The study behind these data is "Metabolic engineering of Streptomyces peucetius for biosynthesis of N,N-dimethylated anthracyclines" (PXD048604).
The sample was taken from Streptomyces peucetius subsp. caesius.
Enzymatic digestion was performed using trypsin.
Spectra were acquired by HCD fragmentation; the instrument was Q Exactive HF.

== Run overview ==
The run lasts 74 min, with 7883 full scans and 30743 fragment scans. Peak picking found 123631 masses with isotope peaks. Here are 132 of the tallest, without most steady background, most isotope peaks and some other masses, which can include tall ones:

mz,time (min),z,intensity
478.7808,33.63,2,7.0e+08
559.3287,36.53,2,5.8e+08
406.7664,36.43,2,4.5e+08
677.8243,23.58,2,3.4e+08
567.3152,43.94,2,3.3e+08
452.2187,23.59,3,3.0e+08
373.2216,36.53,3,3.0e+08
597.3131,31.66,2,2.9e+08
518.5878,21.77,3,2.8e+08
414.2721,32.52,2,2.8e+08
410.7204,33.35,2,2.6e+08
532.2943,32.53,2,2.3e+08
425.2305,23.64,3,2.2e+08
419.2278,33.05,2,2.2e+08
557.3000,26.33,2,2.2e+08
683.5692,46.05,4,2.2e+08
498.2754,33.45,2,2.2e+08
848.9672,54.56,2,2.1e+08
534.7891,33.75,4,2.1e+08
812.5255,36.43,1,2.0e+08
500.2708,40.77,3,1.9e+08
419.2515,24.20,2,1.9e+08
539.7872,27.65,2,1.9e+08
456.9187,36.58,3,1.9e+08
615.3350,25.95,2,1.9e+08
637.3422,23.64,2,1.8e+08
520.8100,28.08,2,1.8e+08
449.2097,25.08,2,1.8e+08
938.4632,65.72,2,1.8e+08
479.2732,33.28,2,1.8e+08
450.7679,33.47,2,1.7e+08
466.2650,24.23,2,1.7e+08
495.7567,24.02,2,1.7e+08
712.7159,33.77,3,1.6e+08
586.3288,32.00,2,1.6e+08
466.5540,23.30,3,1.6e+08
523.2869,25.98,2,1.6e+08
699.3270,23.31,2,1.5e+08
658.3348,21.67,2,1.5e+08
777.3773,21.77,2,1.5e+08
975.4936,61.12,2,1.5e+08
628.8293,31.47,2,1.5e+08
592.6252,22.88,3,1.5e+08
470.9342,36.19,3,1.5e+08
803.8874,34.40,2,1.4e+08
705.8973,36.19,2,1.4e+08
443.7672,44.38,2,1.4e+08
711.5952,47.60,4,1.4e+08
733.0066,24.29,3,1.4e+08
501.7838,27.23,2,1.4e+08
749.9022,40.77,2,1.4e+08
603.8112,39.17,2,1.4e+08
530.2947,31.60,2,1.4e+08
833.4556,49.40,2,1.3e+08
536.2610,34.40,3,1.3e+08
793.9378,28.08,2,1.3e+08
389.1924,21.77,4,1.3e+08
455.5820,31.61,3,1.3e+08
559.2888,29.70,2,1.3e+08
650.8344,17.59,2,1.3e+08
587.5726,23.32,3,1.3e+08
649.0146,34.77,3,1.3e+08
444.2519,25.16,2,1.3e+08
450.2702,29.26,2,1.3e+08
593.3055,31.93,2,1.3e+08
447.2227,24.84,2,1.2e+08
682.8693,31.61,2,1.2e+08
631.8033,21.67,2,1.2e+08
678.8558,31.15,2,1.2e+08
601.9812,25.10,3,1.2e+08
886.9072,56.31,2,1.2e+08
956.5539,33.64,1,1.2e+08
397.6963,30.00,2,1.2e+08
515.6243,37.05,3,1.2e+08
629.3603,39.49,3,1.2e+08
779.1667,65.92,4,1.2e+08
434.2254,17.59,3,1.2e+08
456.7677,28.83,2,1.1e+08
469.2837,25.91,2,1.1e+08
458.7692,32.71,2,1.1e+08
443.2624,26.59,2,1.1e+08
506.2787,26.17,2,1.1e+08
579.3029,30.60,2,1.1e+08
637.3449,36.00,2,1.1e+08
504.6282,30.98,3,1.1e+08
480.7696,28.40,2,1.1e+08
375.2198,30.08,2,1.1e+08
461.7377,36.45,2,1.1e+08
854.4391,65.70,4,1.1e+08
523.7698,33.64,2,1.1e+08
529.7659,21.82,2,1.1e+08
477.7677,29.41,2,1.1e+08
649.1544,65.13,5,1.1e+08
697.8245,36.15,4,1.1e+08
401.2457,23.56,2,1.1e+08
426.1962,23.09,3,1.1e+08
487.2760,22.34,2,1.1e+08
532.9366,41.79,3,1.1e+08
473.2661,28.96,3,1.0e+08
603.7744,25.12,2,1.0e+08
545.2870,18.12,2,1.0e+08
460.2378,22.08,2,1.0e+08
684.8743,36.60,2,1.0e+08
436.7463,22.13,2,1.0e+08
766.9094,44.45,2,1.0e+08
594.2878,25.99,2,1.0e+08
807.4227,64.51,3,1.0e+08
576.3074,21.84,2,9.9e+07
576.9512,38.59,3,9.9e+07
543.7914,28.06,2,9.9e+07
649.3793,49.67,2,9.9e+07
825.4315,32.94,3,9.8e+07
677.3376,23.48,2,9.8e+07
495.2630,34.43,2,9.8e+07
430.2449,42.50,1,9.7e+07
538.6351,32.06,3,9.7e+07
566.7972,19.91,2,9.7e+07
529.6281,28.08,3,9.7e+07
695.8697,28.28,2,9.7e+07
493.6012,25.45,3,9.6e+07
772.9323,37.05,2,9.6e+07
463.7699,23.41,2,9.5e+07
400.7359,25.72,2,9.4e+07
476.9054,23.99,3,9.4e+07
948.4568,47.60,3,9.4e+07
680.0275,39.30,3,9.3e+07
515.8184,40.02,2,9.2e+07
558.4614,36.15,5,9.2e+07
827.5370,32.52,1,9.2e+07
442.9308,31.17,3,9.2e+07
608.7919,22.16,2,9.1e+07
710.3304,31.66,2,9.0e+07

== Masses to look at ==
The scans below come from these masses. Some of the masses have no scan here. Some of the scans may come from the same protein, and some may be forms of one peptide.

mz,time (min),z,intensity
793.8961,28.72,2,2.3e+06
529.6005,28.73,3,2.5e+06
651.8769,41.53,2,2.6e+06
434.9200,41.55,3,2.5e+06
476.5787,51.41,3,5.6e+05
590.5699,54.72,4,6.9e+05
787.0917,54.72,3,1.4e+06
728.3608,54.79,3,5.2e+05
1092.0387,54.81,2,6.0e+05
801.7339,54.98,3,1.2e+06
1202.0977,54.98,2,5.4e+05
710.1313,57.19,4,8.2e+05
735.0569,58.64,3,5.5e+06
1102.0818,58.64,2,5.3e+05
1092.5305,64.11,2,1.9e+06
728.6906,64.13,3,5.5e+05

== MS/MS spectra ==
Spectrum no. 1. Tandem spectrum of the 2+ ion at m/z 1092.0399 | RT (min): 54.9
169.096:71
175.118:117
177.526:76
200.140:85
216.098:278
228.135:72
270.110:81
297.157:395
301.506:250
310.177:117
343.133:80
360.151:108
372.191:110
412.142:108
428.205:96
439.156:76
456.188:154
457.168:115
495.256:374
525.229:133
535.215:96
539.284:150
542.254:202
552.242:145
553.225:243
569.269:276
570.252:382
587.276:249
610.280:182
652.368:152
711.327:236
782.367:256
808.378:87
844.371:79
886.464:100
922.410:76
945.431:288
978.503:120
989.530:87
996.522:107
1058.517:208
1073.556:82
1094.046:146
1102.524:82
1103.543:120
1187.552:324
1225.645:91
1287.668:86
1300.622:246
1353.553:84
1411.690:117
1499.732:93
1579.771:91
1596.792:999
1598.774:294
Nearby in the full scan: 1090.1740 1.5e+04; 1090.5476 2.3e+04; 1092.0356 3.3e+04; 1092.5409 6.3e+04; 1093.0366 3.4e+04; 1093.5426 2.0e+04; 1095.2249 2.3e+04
Potential peptides:
* NTGSNLPAQIELYATDGGAYK - confident
Protein: Fumarate hydratase class I (OGH68_23660, A0ABY6IAZ1)
Assigned peaks:
169.096:71 internal PA
175.118:117 n/a
177.526:76 n/a
200.140:85 internal NL-28
216.098:278 b2
228.135:72 internal NL
270.110:81 n/a
297.157:395 internal PAQ
301.506:250 n/a
310.177:117 y2
343.133:80 n/a
360.151:108 b4
372.191:110 n/a
412.142:108 n/a
428.205:96 n/a
439.156:76 n/a
456.188:154 b5-18
457.168:115 b5-17
495.256:374 y5
525.229:133 n/a
535.215:96 n/a
539.284:150 internal PAQIE
542.254:202 n/a
552.242:145 n/a
553.225:243 n/a
569.269:276 b6-18
570.252:382 b6-17
587.276:249 b6
610.280:182 y6
652.368:152 internal PAQIEL
711.327:236 y7
782.367:256 y8
808.378:87 n/a
844.371:79 n/a
886.464:100 n/a
922.410:76 n/a
945.431:288 y9
978.503:120 b10-18
989.530:87 n/a
996.522:107 b10
1058.517:208 y10
1073.556:82 n/a
1094.046:146 n/a
1102.524:82 n/a
1103.543:120 n/a
1187.552:324 y11
1225.645:91 n/a
1287.668:86 n/a
1300.622:246 y12
1353.553:84 n/a
1411.690:117 y13-17
1499.732:93 y14
1579.771:91 y15-17
1596.792:999 y15
1598.774:294 n/a

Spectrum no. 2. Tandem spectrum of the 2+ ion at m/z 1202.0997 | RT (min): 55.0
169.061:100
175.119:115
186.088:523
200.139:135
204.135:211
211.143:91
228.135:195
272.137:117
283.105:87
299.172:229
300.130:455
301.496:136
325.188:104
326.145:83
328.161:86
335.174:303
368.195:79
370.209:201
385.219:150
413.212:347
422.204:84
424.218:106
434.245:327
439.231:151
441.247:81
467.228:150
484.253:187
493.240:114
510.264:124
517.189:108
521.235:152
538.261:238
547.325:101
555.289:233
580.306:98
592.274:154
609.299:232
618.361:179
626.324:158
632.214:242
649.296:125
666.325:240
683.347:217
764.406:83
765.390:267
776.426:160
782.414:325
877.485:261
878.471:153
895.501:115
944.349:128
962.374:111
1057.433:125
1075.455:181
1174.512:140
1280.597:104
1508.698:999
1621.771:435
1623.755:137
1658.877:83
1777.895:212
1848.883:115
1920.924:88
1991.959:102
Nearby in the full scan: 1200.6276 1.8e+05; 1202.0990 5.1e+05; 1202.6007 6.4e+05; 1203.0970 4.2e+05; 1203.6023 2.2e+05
Potential peptides:
* NANIAAAGVLPMC[+57.0215]QDTGTAIVMGK - confident
Protein: Fumarate hydratase class I (OGH68_23660, A0ABY6IAZ1)
Assigned peaks:
169.061:100 b2-17
175.119:115 n/a
186.088:523 b2
200.139:135 internal NI-28
204.135:211 y2
211.143:91 internal LP
228.135:195 internal NI
272.137:117 a3
283.105:87 b3-17
299.172:229 internal ANI
300.130:455 b3
301.496:136 n/a
325.188:104 n/a
326.145:83 n/a
328.161:86 n/a
335.174:303 y3
368.195:79 n/a
370.209:201 internal ANIA
385.219:150 a4
413.212:347 b4
422.204:84 n/a
424.218:106 n/a
434.245:327 y4
439.231:151 n/a
441.247:81 n/a
467.228:150 b5-17
484.253:187 b5
493.240:114 n/a
510.264:124 n/a
517.189:108 internal PMC[+57.0215]Q
521.235:152 n/a
538.261:238 b6-17
547.325:101 y5
555.289:233 b6
580.306:98 n/a
592.274:154 n/a
609.299:232 b7-17
618.361:179 y6
626.324:158 b7
632.214:242 internal PMC[+57.0215]QD
649.296:125 n/a
666.325:240 b8-17
683.347:217 b8
764.406:83 b9-18
765.390:267 b9-17
776.426:160 y8
782.414:325 b9
877.485:261 y9
878.471:153 b10-17
895.501:115 b10
944.349:128 n/a
962.374:111 n/a
1057.433:125 n/a
1075.455:181 n/a
1174.512:140 n/a
1280.597:104 y12
1508.698:999 y14
1621.771:435 y15
1623.755:137 n/a
1658.877:83 n/a
1777.895:212 y17
1848.883:115 y18
1920.924:88 n/a
1991.959:102 n/a

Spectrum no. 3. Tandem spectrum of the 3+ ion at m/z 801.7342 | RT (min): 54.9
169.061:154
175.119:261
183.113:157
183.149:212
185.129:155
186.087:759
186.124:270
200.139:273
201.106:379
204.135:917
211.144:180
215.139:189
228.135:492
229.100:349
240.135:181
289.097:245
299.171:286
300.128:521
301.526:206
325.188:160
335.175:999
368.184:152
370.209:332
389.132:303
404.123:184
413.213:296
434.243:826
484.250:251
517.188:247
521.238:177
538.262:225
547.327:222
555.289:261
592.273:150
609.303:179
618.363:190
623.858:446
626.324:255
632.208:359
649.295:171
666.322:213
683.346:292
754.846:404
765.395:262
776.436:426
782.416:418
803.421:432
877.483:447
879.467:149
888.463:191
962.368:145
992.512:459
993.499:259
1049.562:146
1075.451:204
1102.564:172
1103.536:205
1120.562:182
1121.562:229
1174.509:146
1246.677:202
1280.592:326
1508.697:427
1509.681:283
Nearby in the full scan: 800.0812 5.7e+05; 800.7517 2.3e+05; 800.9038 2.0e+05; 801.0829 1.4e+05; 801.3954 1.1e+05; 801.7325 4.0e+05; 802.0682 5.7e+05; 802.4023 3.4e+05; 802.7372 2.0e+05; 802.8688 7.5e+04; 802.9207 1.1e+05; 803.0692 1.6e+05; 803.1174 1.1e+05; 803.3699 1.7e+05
The same neutral mass as scan 2, at another charge and at about the same time. Shared peaks include that scan's y3, y4, y5, y6, y8, y9, y12 and y14.
Potential peptides:
* NANIAAAGVLPMC[+57.0215]QDTGTAIVMGK - confident
Protein: Fumarate hydratase class I (OGH68_23660, A0ABY6IAZ1)
Assigned peaks:
169.061:154 b2-17
175.119:261 n/a
183.113:157 n/a
183.149:212 internal LP-28
185.129:155 internal IA
186.087:759 b2
186.124:270 y2-18
200.139:273 internal NI-28
201.106:379 internal PM-28
204.135:917 y2
211.144:180 internal LP
215.139:189 n/a
228.135:492 internal NI
229.100:349 internal PM
240.135:181 n/a
289.097:245 internal C[+57.0215]Q
299.171:286 internal ANI
300.128:521 b3
301.526:206 n/a
325.188:160 n/a
335.175:999 y3
368.184:152 n/a
370.209:332 internal ANIA
389.132:303 internal PMC[+57.0215]
404.123:184 internal C[+57.0215]QD
413.213:296 b4
434.243:826 y4
484.250:251 b5
517.188:247 internal PMC[+57.0215]Q
521.238:177 n/a
538.262:225 b6-17
547.327:222 y5
555.289:261 b6
592.273:150 n/a
609.303:179 b7-17
618.363:190 y6
623.858:446 n/a
626.324:255 b7
632.208:359 n/a
649.295:171 n/a
666.322:213 b8-17
683.346:292 b8
754.846:404 y14(2+)
765.395:262 b9-17
776.436:426 y8
782.416:418 b9
803.421:432 n/a
877.483:447 y9
879.467:149 n/a
888.463:191 n/a
962.368:145 n/a
992.512:459 y10
993.499:259 n/a
1049.562:146 n/a
1075.451:204 n/a
1102.564:172 y11-18
1103.536:205 y11-17
1120.562:182 y11
1121.562:229 y11 M+1
1174.509:146 n/a
1246.677:202 n/a
1280.592:326 y12
1508.697:427 y14
1509.681:283 b15-17

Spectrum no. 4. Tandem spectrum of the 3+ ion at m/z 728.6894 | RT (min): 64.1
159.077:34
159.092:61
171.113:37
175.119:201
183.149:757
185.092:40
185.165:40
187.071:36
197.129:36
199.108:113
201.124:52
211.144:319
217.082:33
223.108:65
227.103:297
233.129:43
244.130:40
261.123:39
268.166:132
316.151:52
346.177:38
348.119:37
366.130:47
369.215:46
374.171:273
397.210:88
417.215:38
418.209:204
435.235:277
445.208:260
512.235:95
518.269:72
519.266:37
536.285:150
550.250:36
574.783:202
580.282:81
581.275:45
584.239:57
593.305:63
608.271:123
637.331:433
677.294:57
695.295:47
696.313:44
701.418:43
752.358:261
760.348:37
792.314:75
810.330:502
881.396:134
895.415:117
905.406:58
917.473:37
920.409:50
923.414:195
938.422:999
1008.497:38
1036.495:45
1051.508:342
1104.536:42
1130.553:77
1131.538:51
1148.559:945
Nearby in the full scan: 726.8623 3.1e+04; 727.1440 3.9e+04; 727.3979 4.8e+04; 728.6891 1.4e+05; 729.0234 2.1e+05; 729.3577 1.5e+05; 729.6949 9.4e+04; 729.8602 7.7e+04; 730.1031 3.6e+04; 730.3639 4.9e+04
Potential peptides:
* PEFAYSDLLPLGEDTTPYR - confident
Protein: Fumarate hydratase class I (OGH68_23660, A0ABY6IAZ1)
Assigned peaks:
159.077:34 internal GE-28
159.092:61 n/a
171.113:37 internal LG
175.119:201 y1
183.149:757 internal LP-28
185.092:40 n/a
185.165:40 n/a
187.071:36 internal GE
197.129:36 n/a
199.108:113 a2
201.124:52 n/a
211.144:319 internal LP
217.082:33 internal DT
223.108:65 n/a
227.103:297 b2
233.129:43 internal PY-28
244.130:40 n/a
261.123:39 internal PY
268.166:132 internal PLG
316.151:52 internal SDL
346.177:38 a3
348.119:37 internal YSD-18
366.130:47 internal YSD
369.215:46 n/a
374.171:273 b3
397.210:88 internal PLGE
417.215:38 a4
418.209:204 y3-17
435.235:277 y3
445.208:260 b4
512.235:95 internal PLGED
518.269:72 y4-18
519.266:37 n/a
536.285:150 y4
550.250:36 n/a
574.783:202 y10(2+)
580.282:81 n/a
581.275:45 n/a
584.239:57 n/a
593.305:63 n/a
608.271:123 b5
637.331:433 y5
677.294:57 b6-18
695.295:47 n/a
696.313:44 n/a
701.418:43 n/a
752.358:261 y6
760.348:37 n/a
792.314:75 b7-18
810.330:502 b7
881.396:134 y7
895.415:117 a8
905.406:58 b8-18
917.473:37 n/a
920.409:50 y8-18
923.414:195 b8
938.422:999 y8
1008.497:38 a9
1036.495:45 b9
1051.508:342 y9
1104.536:42 n/a
1130.553:77 y10-18
1131.538:51 y10-17
1148.559:945 y10

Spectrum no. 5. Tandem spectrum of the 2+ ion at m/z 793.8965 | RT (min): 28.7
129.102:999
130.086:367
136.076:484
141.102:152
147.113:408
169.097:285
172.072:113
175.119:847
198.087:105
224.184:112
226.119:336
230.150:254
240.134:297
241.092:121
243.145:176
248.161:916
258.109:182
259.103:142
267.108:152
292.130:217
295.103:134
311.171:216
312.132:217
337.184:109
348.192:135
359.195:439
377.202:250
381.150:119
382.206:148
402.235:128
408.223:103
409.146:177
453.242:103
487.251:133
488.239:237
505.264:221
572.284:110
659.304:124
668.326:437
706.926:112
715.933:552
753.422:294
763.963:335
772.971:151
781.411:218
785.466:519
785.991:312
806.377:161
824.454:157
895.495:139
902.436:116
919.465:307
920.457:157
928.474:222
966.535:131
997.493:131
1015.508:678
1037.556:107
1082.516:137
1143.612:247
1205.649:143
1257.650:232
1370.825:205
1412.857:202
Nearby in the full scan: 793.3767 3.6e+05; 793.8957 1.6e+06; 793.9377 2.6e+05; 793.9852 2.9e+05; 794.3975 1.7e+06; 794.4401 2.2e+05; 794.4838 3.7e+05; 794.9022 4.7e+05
Potential peptides:
* GGGSANKSFLYQETK - confident
Protein: Fumarate hydratase class I (OGH68_23660, A0ABY6IAZ1)
Assigned peaks:
129.102:999 y1-18
130.086:367 y1-17
136.076:484 imm(Y)
141.102:152 n/a
147.113:408 y1
169.097:285 n/a
172.072:113 b3
175.119:847 n/a
198.087:105 n/a
224.184:112 n/a
226.119:336 n/a
230.150:254 y2-18
240.134:297 n/a
241.092:121 b4-18
243.145:176 internal NK
248.161:916 y2
258.109:182 internal QE
259.103:142 b4
267.108:152 n/a
292.130:217 internal YQ
295.103:134 n/a
311.171:216 n/a
312.132:217 b5-18
337.184:109 n/a
348.192:135 internal SFL
359.195:439 y3-18
377.202:250 y3
381.150:119 n/a
382.206:148 n/a
402.235:128 n/a
408.223:103 n/a
409.146:177 n/a
453.242:103 n/a
487.251:133 y4-18
488.239:237 y4-17
505.264:221 y4
572.284:110 b7
659.304:124 b8
668.326:437 y5
706.926:112 n/a
715.933:552 n/a
753.422:294 n/a
763.963:335 n/a
772.971:151 n/a
781.411:218 y6
785.466:519 n/a
785.991:312 n/a
806.377:161 b9
824.454:157 n/a
895.495:139 n/a
902.436:116 b10-17
919.465:307 b10
920.457:157 n/a
928.474:222 y7
966.535:131 n/a
997.493:131 y8-18
1015.508:678 y8
1037.556:107 n/a
1082.516:137 b11
1143.612:247 y9
1205.649:143 n/a
1257.650:232 y10
1370.825:205 n/a
1412.857:202 n/a

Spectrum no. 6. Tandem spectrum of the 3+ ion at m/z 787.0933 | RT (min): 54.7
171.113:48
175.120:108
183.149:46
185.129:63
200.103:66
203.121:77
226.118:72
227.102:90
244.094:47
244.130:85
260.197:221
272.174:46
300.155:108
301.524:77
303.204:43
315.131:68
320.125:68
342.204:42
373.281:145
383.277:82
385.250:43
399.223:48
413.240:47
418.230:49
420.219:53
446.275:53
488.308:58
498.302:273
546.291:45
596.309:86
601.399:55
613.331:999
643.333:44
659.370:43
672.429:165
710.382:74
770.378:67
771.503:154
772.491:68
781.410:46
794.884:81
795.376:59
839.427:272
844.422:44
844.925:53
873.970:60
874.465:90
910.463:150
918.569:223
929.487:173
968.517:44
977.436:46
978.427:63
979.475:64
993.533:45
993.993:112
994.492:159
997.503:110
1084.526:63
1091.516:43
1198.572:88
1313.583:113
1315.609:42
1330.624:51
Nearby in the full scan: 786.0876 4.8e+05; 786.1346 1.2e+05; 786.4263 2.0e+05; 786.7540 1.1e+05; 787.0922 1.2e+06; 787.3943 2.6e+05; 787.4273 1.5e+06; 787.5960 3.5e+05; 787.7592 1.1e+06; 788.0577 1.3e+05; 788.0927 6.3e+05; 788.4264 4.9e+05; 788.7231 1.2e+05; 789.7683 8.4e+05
Potential peptides:
* RIIDDPEASSNDKFVALDLLK - confident
Protein: Fumarate hydratase class I (OGH68_23660, A0ABY6IAZ1)
Assigned peaks:
171.113:48 internal VA
175.120:108 n/a
183.149:46 n/a
185.129:63 internal AL
200.103:66 n/a
203.121:77 n/a
226.118:72 n/a
227.102:90 internal PE
244.094:47 n/a
244.130:85 internal DK
260.197:221 y2
272.174:46 n/a
300.155:108 internal ALD
301.524:77 n/a
303.204:43 n/a
315.131:68 n/a
320.125:68 n/a
342.204:42 internal IID
373.281:145 y3
383.277:82 b3
385.250:43 n/a
399.223:48 internal VALD
413.240:47 internal ALDL
418.230:49 n/a
420.219:53 b7(2+)
446.275:53 internal KFVA
488.308:58 y4
498.302:273 b4
546.291:45 n/a
596.309:86 b5-17
601.399:55 y5
613.331:999 b5
643.333:44 n/a
659.370:43 n/a
672.429:165 y6
710.382:74 b6
770.378:67 n/a
771.503:154 y7
772.491:68 n/a
781.410:46 precursor-17(3+)
794.884:81 b14(2+)
795.376:59 n/a
839.427:272 b7
844.422:44 b15(2+)
844.925:53 b15(2+) M+1
873.970:60 y16(2+)
874.465:90 y16(2+) M+1
910.463:150 b8
918.569:223 y8
929.487:173 n/a
968.517:44 n/a
977.436:46 n/a
978.427:63 n/a
979.475:64 n/a
993.533:45 n/a
993.993:112 b18(2+)
994.492:159 b18(2+) M+1
997.503:110 b9
1084.526:63 b10
1091.516:43 n/a
1198.572:88 b11
1313.583:113 n/a
1315.609:42 n/a
1330.624:51 n/a

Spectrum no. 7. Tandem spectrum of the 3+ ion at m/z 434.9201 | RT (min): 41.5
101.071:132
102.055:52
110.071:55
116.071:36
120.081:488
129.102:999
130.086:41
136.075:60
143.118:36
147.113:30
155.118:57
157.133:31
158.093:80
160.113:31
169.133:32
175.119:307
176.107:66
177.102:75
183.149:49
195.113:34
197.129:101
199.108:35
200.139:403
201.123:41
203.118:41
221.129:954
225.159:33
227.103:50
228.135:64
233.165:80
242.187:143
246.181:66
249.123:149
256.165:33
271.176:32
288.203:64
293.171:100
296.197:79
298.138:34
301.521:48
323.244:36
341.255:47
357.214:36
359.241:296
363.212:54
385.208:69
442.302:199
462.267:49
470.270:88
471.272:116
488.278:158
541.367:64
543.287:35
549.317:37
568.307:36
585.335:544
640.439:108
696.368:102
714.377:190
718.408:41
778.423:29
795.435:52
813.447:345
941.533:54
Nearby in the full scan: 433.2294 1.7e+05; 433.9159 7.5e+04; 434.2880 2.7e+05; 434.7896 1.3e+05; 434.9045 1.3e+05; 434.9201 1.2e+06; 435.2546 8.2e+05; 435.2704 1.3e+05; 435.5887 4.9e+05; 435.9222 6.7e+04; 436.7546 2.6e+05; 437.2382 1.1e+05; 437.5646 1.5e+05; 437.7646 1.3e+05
Potential peptides:
* TFLKVEPEALR - confident
Protein: Fumarate hydratase class I (OGH68_23660, A0ABY6IAZ1)
Assigned peaks:
101.071:132 n/a
102.055:52 imm(E)
110.071:55 n/a
116.071:36 n/a
120.081:488 imm(F)
129.102:999 n/a
130.086:41 n/a
136.075:60 n/a
143.118:36 n/a
147.113:30 n/a
155.118:57 n/a
157.133:31 n/a
158.093:80 y1-17
160.113:31 n/a
169.133:32 n/a
175.119:307 y1
176.107:66 n/a
177.102:75 n/a
183.149:49 n/a
195.113:34 n/a
197.129:101 n/a
199.108:35 internal EP-28
200.139:403 n/a
201.123:41 n/a
203.118:41 n/a
221.129:954 a2
225.159:33 n/a
227.103:50 internal EP
228.135:64 n/a
233.165:80 n/a
242.187:143 internal LK
246.181:66 n/a
249.123:149 b2
256.165:33 n/a
271.176:32 y2-17
288.203:64 y2
293.171:100 y5(2+)
296.197:79 n/a
298.138:34 internal PEA
301.521:48 n/a
323.244:36 n/a
341.255:47 internal LKV
357.214:36 internal KVE
359.241:296 y3
363.212:54 n/a
385.208:69 n/a
442.302:199 n/a
462.267:49 y8-18(2+)
470.270:88 y4-18
471.272:116 y8(2+)
488.278:158 y4
541.367:64 n/a
543.287:35 n/a
549.317:37 n/a
568.307:36 y5-17
585.335:544 y5
640.439:108 n/a
696.368:102 y6-18
714.377:190 y6
718.408:41 b6
778.423:29 n/a
795.435:52 y7-18
813.447:345 y7
941.533:54 y8

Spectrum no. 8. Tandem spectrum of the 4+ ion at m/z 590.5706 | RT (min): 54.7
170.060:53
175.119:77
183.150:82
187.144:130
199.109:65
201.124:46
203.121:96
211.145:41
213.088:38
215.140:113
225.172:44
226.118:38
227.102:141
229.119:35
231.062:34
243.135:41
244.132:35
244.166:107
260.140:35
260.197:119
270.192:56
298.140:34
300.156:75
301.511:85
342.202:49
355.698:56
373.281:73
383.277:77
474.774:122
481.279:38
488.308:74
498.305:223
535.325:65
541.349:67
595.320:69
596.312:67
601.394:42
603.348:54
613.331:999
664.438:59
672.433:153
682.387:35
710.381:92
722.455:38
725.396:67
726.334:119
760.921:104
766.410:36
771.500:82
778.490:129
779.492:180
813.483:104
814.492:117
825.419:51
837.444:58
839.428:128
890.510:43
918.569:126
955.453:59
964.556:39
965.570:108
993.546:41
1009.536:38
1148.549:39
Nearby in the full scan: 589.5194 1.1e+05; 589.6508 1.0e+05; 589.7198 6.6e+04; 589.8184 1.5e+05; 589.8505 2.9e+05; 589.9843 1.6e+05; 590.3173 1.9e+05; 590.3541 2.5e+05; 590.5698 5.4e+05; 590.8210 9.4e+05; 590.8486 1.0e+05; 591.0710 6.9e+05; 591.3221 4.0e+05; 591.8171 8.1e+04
The same neutral mass as scan 6, in a different charge state and at about the same time. Recurring here: that scan's b7, y2, y3, y4, y5, y6, y7 and y8.
Potential peptides:
* RIIDDPEASSNDKFVALDLLK - confident
Protein: Fumarate hydratase class I (OGH68_23660, A0ABY6IAZ1)
Assigned peaks:
170.060:53 n/a
175.119:77 n/a
183.150:82 n/a
187.144:130 y3(2+)
199.109:65 internal PE-28
201.124:46 internal ID-28
203.121:96 n/a
211.145:41 n/a
213.088:38 internal DP
215.140:113 n/a
225.172:44 n/a
226.118:38 n/a
227.102:141 internal PE
229.119:35 internal ID
231.062:34 internal DD
243.135:41 n/a
244.132:35 n/a
244.166:107 n/a
260.140:35 n/a
260.197:119 y2
270.192:56 b2
298.140:34 internal PEA
300.156:75 internal ALD
301.511:85 n/a
342.202:49 internal IID
355.698:56 b6(2+)
373.281:73 y3
383.277:77 b3
474.774:122 n/a
481.279:38 b4-17
488.308:74 y4
498.305:223 b4
535.325:65 n/a
541.349:67 n/a
595.320:69 b5-18
596.312:67 n/a
601.394:42 y5
603.348:54 n/a
613.331:999 b5
664.438:59 n/a
672.433:153 y6
682.387:35 a6
710.381:92 b6
722.455:38 n/a
725.396:67 y13(2+)
726.334:119 n/a
760.921:104 y14(2+)
766.410:36 n/a
771.500:82 y7
778.490:129 n/a
779.492:180 n/a
813.483:104 n/a
814.492:117 n/a
825.419:51 n/a
837.444:58 n/a
839.428:128 b7
890.510:43 n/a
918.569:126 y8
955.453:59 n/a
964.556:39 n/a
965.570:108 n/a
993.546:41 n/a
1009.536:38 n/a
1148.549:39 n/a

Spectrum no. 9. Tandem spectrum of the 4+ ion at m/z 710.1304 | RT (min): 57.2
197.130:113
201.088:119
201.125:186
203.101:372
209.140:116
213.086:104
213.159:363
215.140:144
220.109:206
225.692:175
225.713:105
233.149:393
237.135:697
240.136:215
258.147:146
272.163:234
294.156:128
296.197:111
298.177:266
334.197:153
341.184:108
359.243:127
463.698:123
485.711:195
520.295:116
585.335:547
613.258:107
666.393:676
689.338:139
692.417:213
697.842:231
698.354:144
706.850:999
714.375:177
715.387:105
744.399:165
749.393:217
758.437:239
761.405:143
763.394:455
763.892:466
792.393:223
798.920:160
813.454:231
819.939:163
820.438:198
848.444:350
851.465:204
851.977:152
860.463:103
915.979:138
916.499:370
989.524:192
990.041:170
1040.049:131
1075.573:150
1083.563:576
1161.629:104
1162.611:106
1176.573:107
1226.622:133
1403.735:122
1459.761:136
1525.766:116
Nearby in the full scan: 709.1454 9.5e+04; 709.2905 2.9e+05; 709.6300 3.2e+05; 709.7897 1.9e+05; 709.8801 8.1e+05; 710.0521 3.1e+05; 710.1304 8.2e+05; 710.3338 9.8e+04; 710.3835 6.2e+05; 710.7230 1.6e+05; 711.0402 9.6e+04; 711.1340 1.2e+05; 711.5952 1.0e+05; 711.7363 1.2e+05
Potential peptides:
* LVTAEGVSTFEADGRTFLKVEPEALR at M+2 - probable
Protein: Fumarate hydratase class I (OGH68_23660, A0ABY6IAZ1)
Assigned peaks:
197.130:113 n/a
201.088:119 n/a
201.125:186 n/a
203.101:372 n/a
209.140:116 n/a
213.086:104 n/a
213.159:363 b2
215.140:144 n/a
220.109:206 n/a
225.692:175 n/a
225.713:105 n/a
233.149:393 n/a
237.135:697 n/a
240.136:215 n/a
258.147:146 n/a
272.163:234 n/a
294.156:128 n/a
296.197:111 b3-18
298.177:266 n/a
334.197:153 n/a
341.184:108 n/a
359.243:127 y3
463.698:123 n/a
485.711:195 n/a
520.295:116 n/a
585.335:547 y5
613.258:107 n/a
666.393:676 n/a
689.338:139 n/a
692.417:213 n/a
697.842:231 n/a
698.354:144 n/a
706.850:999 n/a
714.375:177 y6
715.387:105 n/a
744.399:165 n/a
749.393:217 n/a
758.437:239 y13(2+)
761.405:143 n/a
763.394:455 n/a
763.892:466 n/a
792.393:223 n/a
798.920:160 n/a
813.454:231 y7
819.939:163 n/a
820.438:198 n/a
848.444:350 n/a
851.465:204 y15(2+)
851.977:152 n/a
860.463:103 n/a
915.979:138 y16(2+)
916.499:370 n/a
989.524:192 y17(2+)
990.041:170 n/a
1040.049:131 y18(2+)
1075.573:150 n/a
1083.563:576 y19(2+)
1161.629:104 n/a
1162.611:106 n/a
1176.573:107 n/a
1226.622:133 n/a
1403.735:122 n/a
1459.761:136 n/a
1525.766:116 n/a

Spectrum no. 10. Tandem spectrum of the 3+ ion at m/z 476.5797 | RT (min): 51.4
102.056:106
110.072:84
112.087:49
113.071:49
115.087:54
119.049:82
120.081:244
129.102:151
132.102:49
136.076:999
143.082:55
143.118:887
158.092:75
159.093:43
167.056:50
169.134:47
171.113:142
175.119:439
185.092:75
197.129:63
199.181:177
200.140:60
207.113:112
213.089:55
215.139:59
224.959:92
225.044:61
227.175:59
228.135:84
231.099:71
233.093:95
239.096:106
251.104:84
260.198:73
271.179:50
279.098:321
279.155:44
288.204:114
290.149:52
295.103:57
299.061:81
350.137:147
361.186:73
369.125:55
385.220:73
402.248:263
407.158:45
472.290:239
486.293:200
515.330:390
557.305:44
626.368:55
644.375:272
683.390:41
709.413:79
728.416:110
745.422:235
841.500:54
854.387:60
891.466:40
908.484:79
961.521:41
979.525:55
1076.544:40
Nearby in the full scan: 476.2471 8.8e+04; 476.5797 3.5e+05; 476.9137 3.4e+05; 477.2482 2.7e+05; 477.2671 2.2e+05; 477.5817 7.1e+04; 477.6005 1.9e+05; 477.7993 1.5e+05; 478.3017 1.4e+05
Potential peptides:
* GIYDAYTELNLR - confident
Protein: Fumarate hydratase class I (OGH68_23660, A0ABY6IAZ1)
Assigned peaks:
102.056:106 imm(E)
110.072:84 n/a
112.087:49 imm(R-17)
113.071:49 n/a
115.087:54 n/a
119.049:82 n/a
120.081:244 n/a
129.102:151 n/a
132.102:49 n/a
136.076:999 imm(Y)
143.082:55 n/a
143.118:887 a2
158.092:75 y1-17
159.093:43 n/a
167.056:50 n/a
169.134:47 n/a
171.113:142 b2
175.119:439 y1
185.092:75 n/a
197.129:63 n/a
199.181:177 n/a
200.140:60 internal LN-28
207.113:112 n/a
213.089:55 internal TE-18
215.139:59 n/a
224.959:92 n/a
225.044:61 n/a
227.175:59 n/a
228.135:84 internal LN
231.099:71 internal TE
233.093:95 n/a
239.096:106 n/a
251.104:84 internal YD-28
260.198:73 n/a
271.179:50 y2-17
279.098:321 internal YD
279.155:44 n/a
288.204:114 y2
290.149:52 n/a
295.103:57 n/a
299.061:81 n/a
350.137:147 internal YDA
361.186:73 n/a
369.125:55 n/a
385.220:73 y3-17
402.248:263 y3
407.158:45 n/a
472.290:239 n/a
486.293:200 n/a
515.330:390 y4
557.305:44 n/a
626.368:55 y5-18
644.375:272 y5
683.390:41 n/a
709.413:79 n/a
728.416:110 n/a
745.422:235 y6
841.500:54 n/a
854.387:60 n/a
891.466:40 y7-17
908.484:79 y7
961.521:41 y8-18
979.525:55 y8
1076.544:40 y9-18

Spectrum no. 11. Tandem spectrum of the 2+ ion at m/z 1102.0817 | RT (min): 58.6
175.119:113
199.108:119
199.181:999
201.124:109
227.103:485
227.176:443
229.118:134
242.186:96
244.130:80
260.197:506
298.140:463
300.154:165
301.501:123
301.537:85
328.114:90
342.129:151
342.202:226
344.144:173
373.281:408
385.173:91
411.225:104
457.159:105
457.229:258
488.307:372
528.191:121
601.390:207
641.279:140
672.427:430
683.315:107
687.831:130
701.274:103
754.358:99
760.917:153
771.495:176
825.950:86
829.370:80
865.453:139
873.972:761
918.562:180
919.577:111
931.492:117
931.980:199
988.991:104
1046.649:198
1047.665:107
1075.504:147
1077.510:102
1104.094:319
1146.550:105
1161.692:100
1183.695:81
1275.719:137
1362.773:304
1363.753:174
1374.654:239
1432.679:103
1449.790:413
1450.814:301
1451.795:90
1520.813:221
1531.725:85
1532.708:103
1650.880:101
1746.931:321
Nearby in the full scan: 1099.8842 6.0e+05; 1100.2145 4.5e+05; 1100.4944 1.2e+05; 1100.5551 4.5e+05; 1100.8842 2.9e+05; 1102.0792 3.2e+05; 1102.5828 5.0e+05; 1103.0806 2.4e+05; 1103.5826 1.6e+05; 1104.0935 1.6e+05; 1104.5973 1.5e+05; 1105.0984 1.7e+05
Against scan 8, this peptide measures about 156.10 Da lighter. The peaks in common include that scan's y2, y3, y4, y5, y6, y7, y8 and y14(2+). Shifted by that mass: scan 8's b3 to 227.176 (b2 here), b4 to 342.202 (b3 here), b5 to 457.229 (b4 here), b7 to 683.315 (b6 here).
Potential peptides:
* IIDDPEASSNDKFVALDLLK - confident
Protein: Fumarate hydratase class I (OGH68_23660, A0ABY6IAZ1)
Assigned peaks:
175.119:113 n/a
199.108:119 internal PE-28
199.181:999 a2
201.124:109 internal ID-28
227.103:485 internal PE
227.176:443 b2
229.118:134 internal ID
242.186:96 y2-18
244.130:80 internal DK
260.197:506 y2
298.140:463 internal PEA
300.154:165 internal ALD
301.501:123 n/a
301.537:85 n/a
328.114:90 internal DDP
342.129:151 internal DPE
342.202:226 b3
344.144:173 internal IDD
373.281:408 y3
385.173:91 internal PEAS
411.225:104 n/a
457.159:105 internal DDPE
457.229:258 b4
488.307:372 y4
528.191:121 n/a
601.390:207 y5
641.279:140 n/a
672.427:430 y6
683.315:107 b6
687.831:130 n/a
701.274:103 n/a
754.358:99 b7
760.917:153 y14(2+)
771.495:176 y7
825.950:86 n/a
829.370:80 n/a
865.453:139 y16-17(2+)
873.972:761 y16(2+)
918.562:180 y8
919.577:111 n/a
931.492:117 y17(2+)
931.980:199 n/a
988.991:104 y18(2+)
1046.649:198 y9
1047.665:107 n/a
1075.504:147 n/a
1077.510:102 n/a
1104.094:319 n/a
1146.550:105 n/a
1161.692:100 y10
1183.695:81 n/a
1275.719:137 y11
1362.773:304 y12
1363.753:174 n/a
1374.654:239 n/a
1432.679:103 b13
1449.790:413 y13
1450.814:301 n/a
1451.795:90 n/a
1520.813:221 y14
1531.725:85 b14
1532.708:103 n/a
1650.880:101 n/a
1746.931:321 y16

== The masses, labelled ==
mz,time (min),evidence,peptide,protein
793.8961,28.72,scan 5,GGGSANKSFLYQETK,Fumarate hydratase class I (A0ABY6IAZ1)
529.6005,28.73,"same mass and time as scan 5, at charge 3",GGGSANKSFLYQETK,Fumarate hydratase class I (A0ABY6IAZ1)
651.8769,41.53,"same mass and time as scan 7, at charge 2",TFLKVEPEALR,Fumarate hydratase class I (A0ABY6IAZ1)
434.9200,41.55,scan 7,TFLKVEPEALR,Fumarate hydratase class I (A0ABY6IAZ1)
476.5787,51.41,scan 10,GIYDAYTELNLR,Fumarate hydratase class I (A0ABY6IAZ1)
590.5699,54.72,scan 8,RIIDDPEASSNDKFVALDLLK,Fumarate hydratase class I (A0ABY6IAZ1)
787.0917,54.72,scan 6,RIIDDPEASSNDKFVALDLLK,Fumarate hydratase class I (A0ABY6IAZ1)
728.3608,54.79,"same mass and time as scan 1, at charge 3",NTGSNLPAQIELYATDGGAYK,Fumarate hydratase class I (A0ABY6IAZ1)
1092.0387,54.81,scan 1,NTGSNLPAQIELYATDGGAYK,Fumarate hydratase class I (A0ABY6IAZ1)
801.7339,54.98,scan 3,NANIAAAGVLPMC[+57.0215]QDTGTAIVMGK,Fumarate hydratase class I (A0ABY6IAZ1)
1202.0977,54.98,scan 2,NANIAAAGVLPMC[+57.0215]QDTGTAIVMGK,Fumarate hydratase class I (A0ABY6IAZ1)
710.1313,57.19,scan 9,LVTAEGVSTFEADGRTFLKVEPEALR at M+2,Fumarate hydratase class I (A0ABY6IAZ1)
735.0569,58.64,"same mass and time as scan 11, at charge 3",IIDDPEASSNDKFVALDLLK,Fumarate hydratase class I (A0ABY6IAZ1)
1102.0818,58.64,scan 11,IIDDPEASSNDKFVALDLLK,Fumarate hydratase class I (A0ABY6IAZ1)
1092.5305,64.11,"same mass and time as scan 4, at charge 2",PEFAYSDLLPLGEDTTPYR,Fumarate hydratase class I (A0ABY6IAZ1)
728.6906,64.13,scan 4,PEFAYSDLLPLGEDTTPYR,Fumarate hydratase class I (A0ABY6IAZ1)

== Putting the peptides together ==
- Scans 1, 2, 3, 4, 5, 6, 7, 8, 9, 10 and 11: 9 peptides of Fumarate hydratase class I (OGH68_23660, A0ABY6IAZ1). These scans cover residues 2-46, 70-114, 132-143, 157-177 and 184-198 of its 555 residues.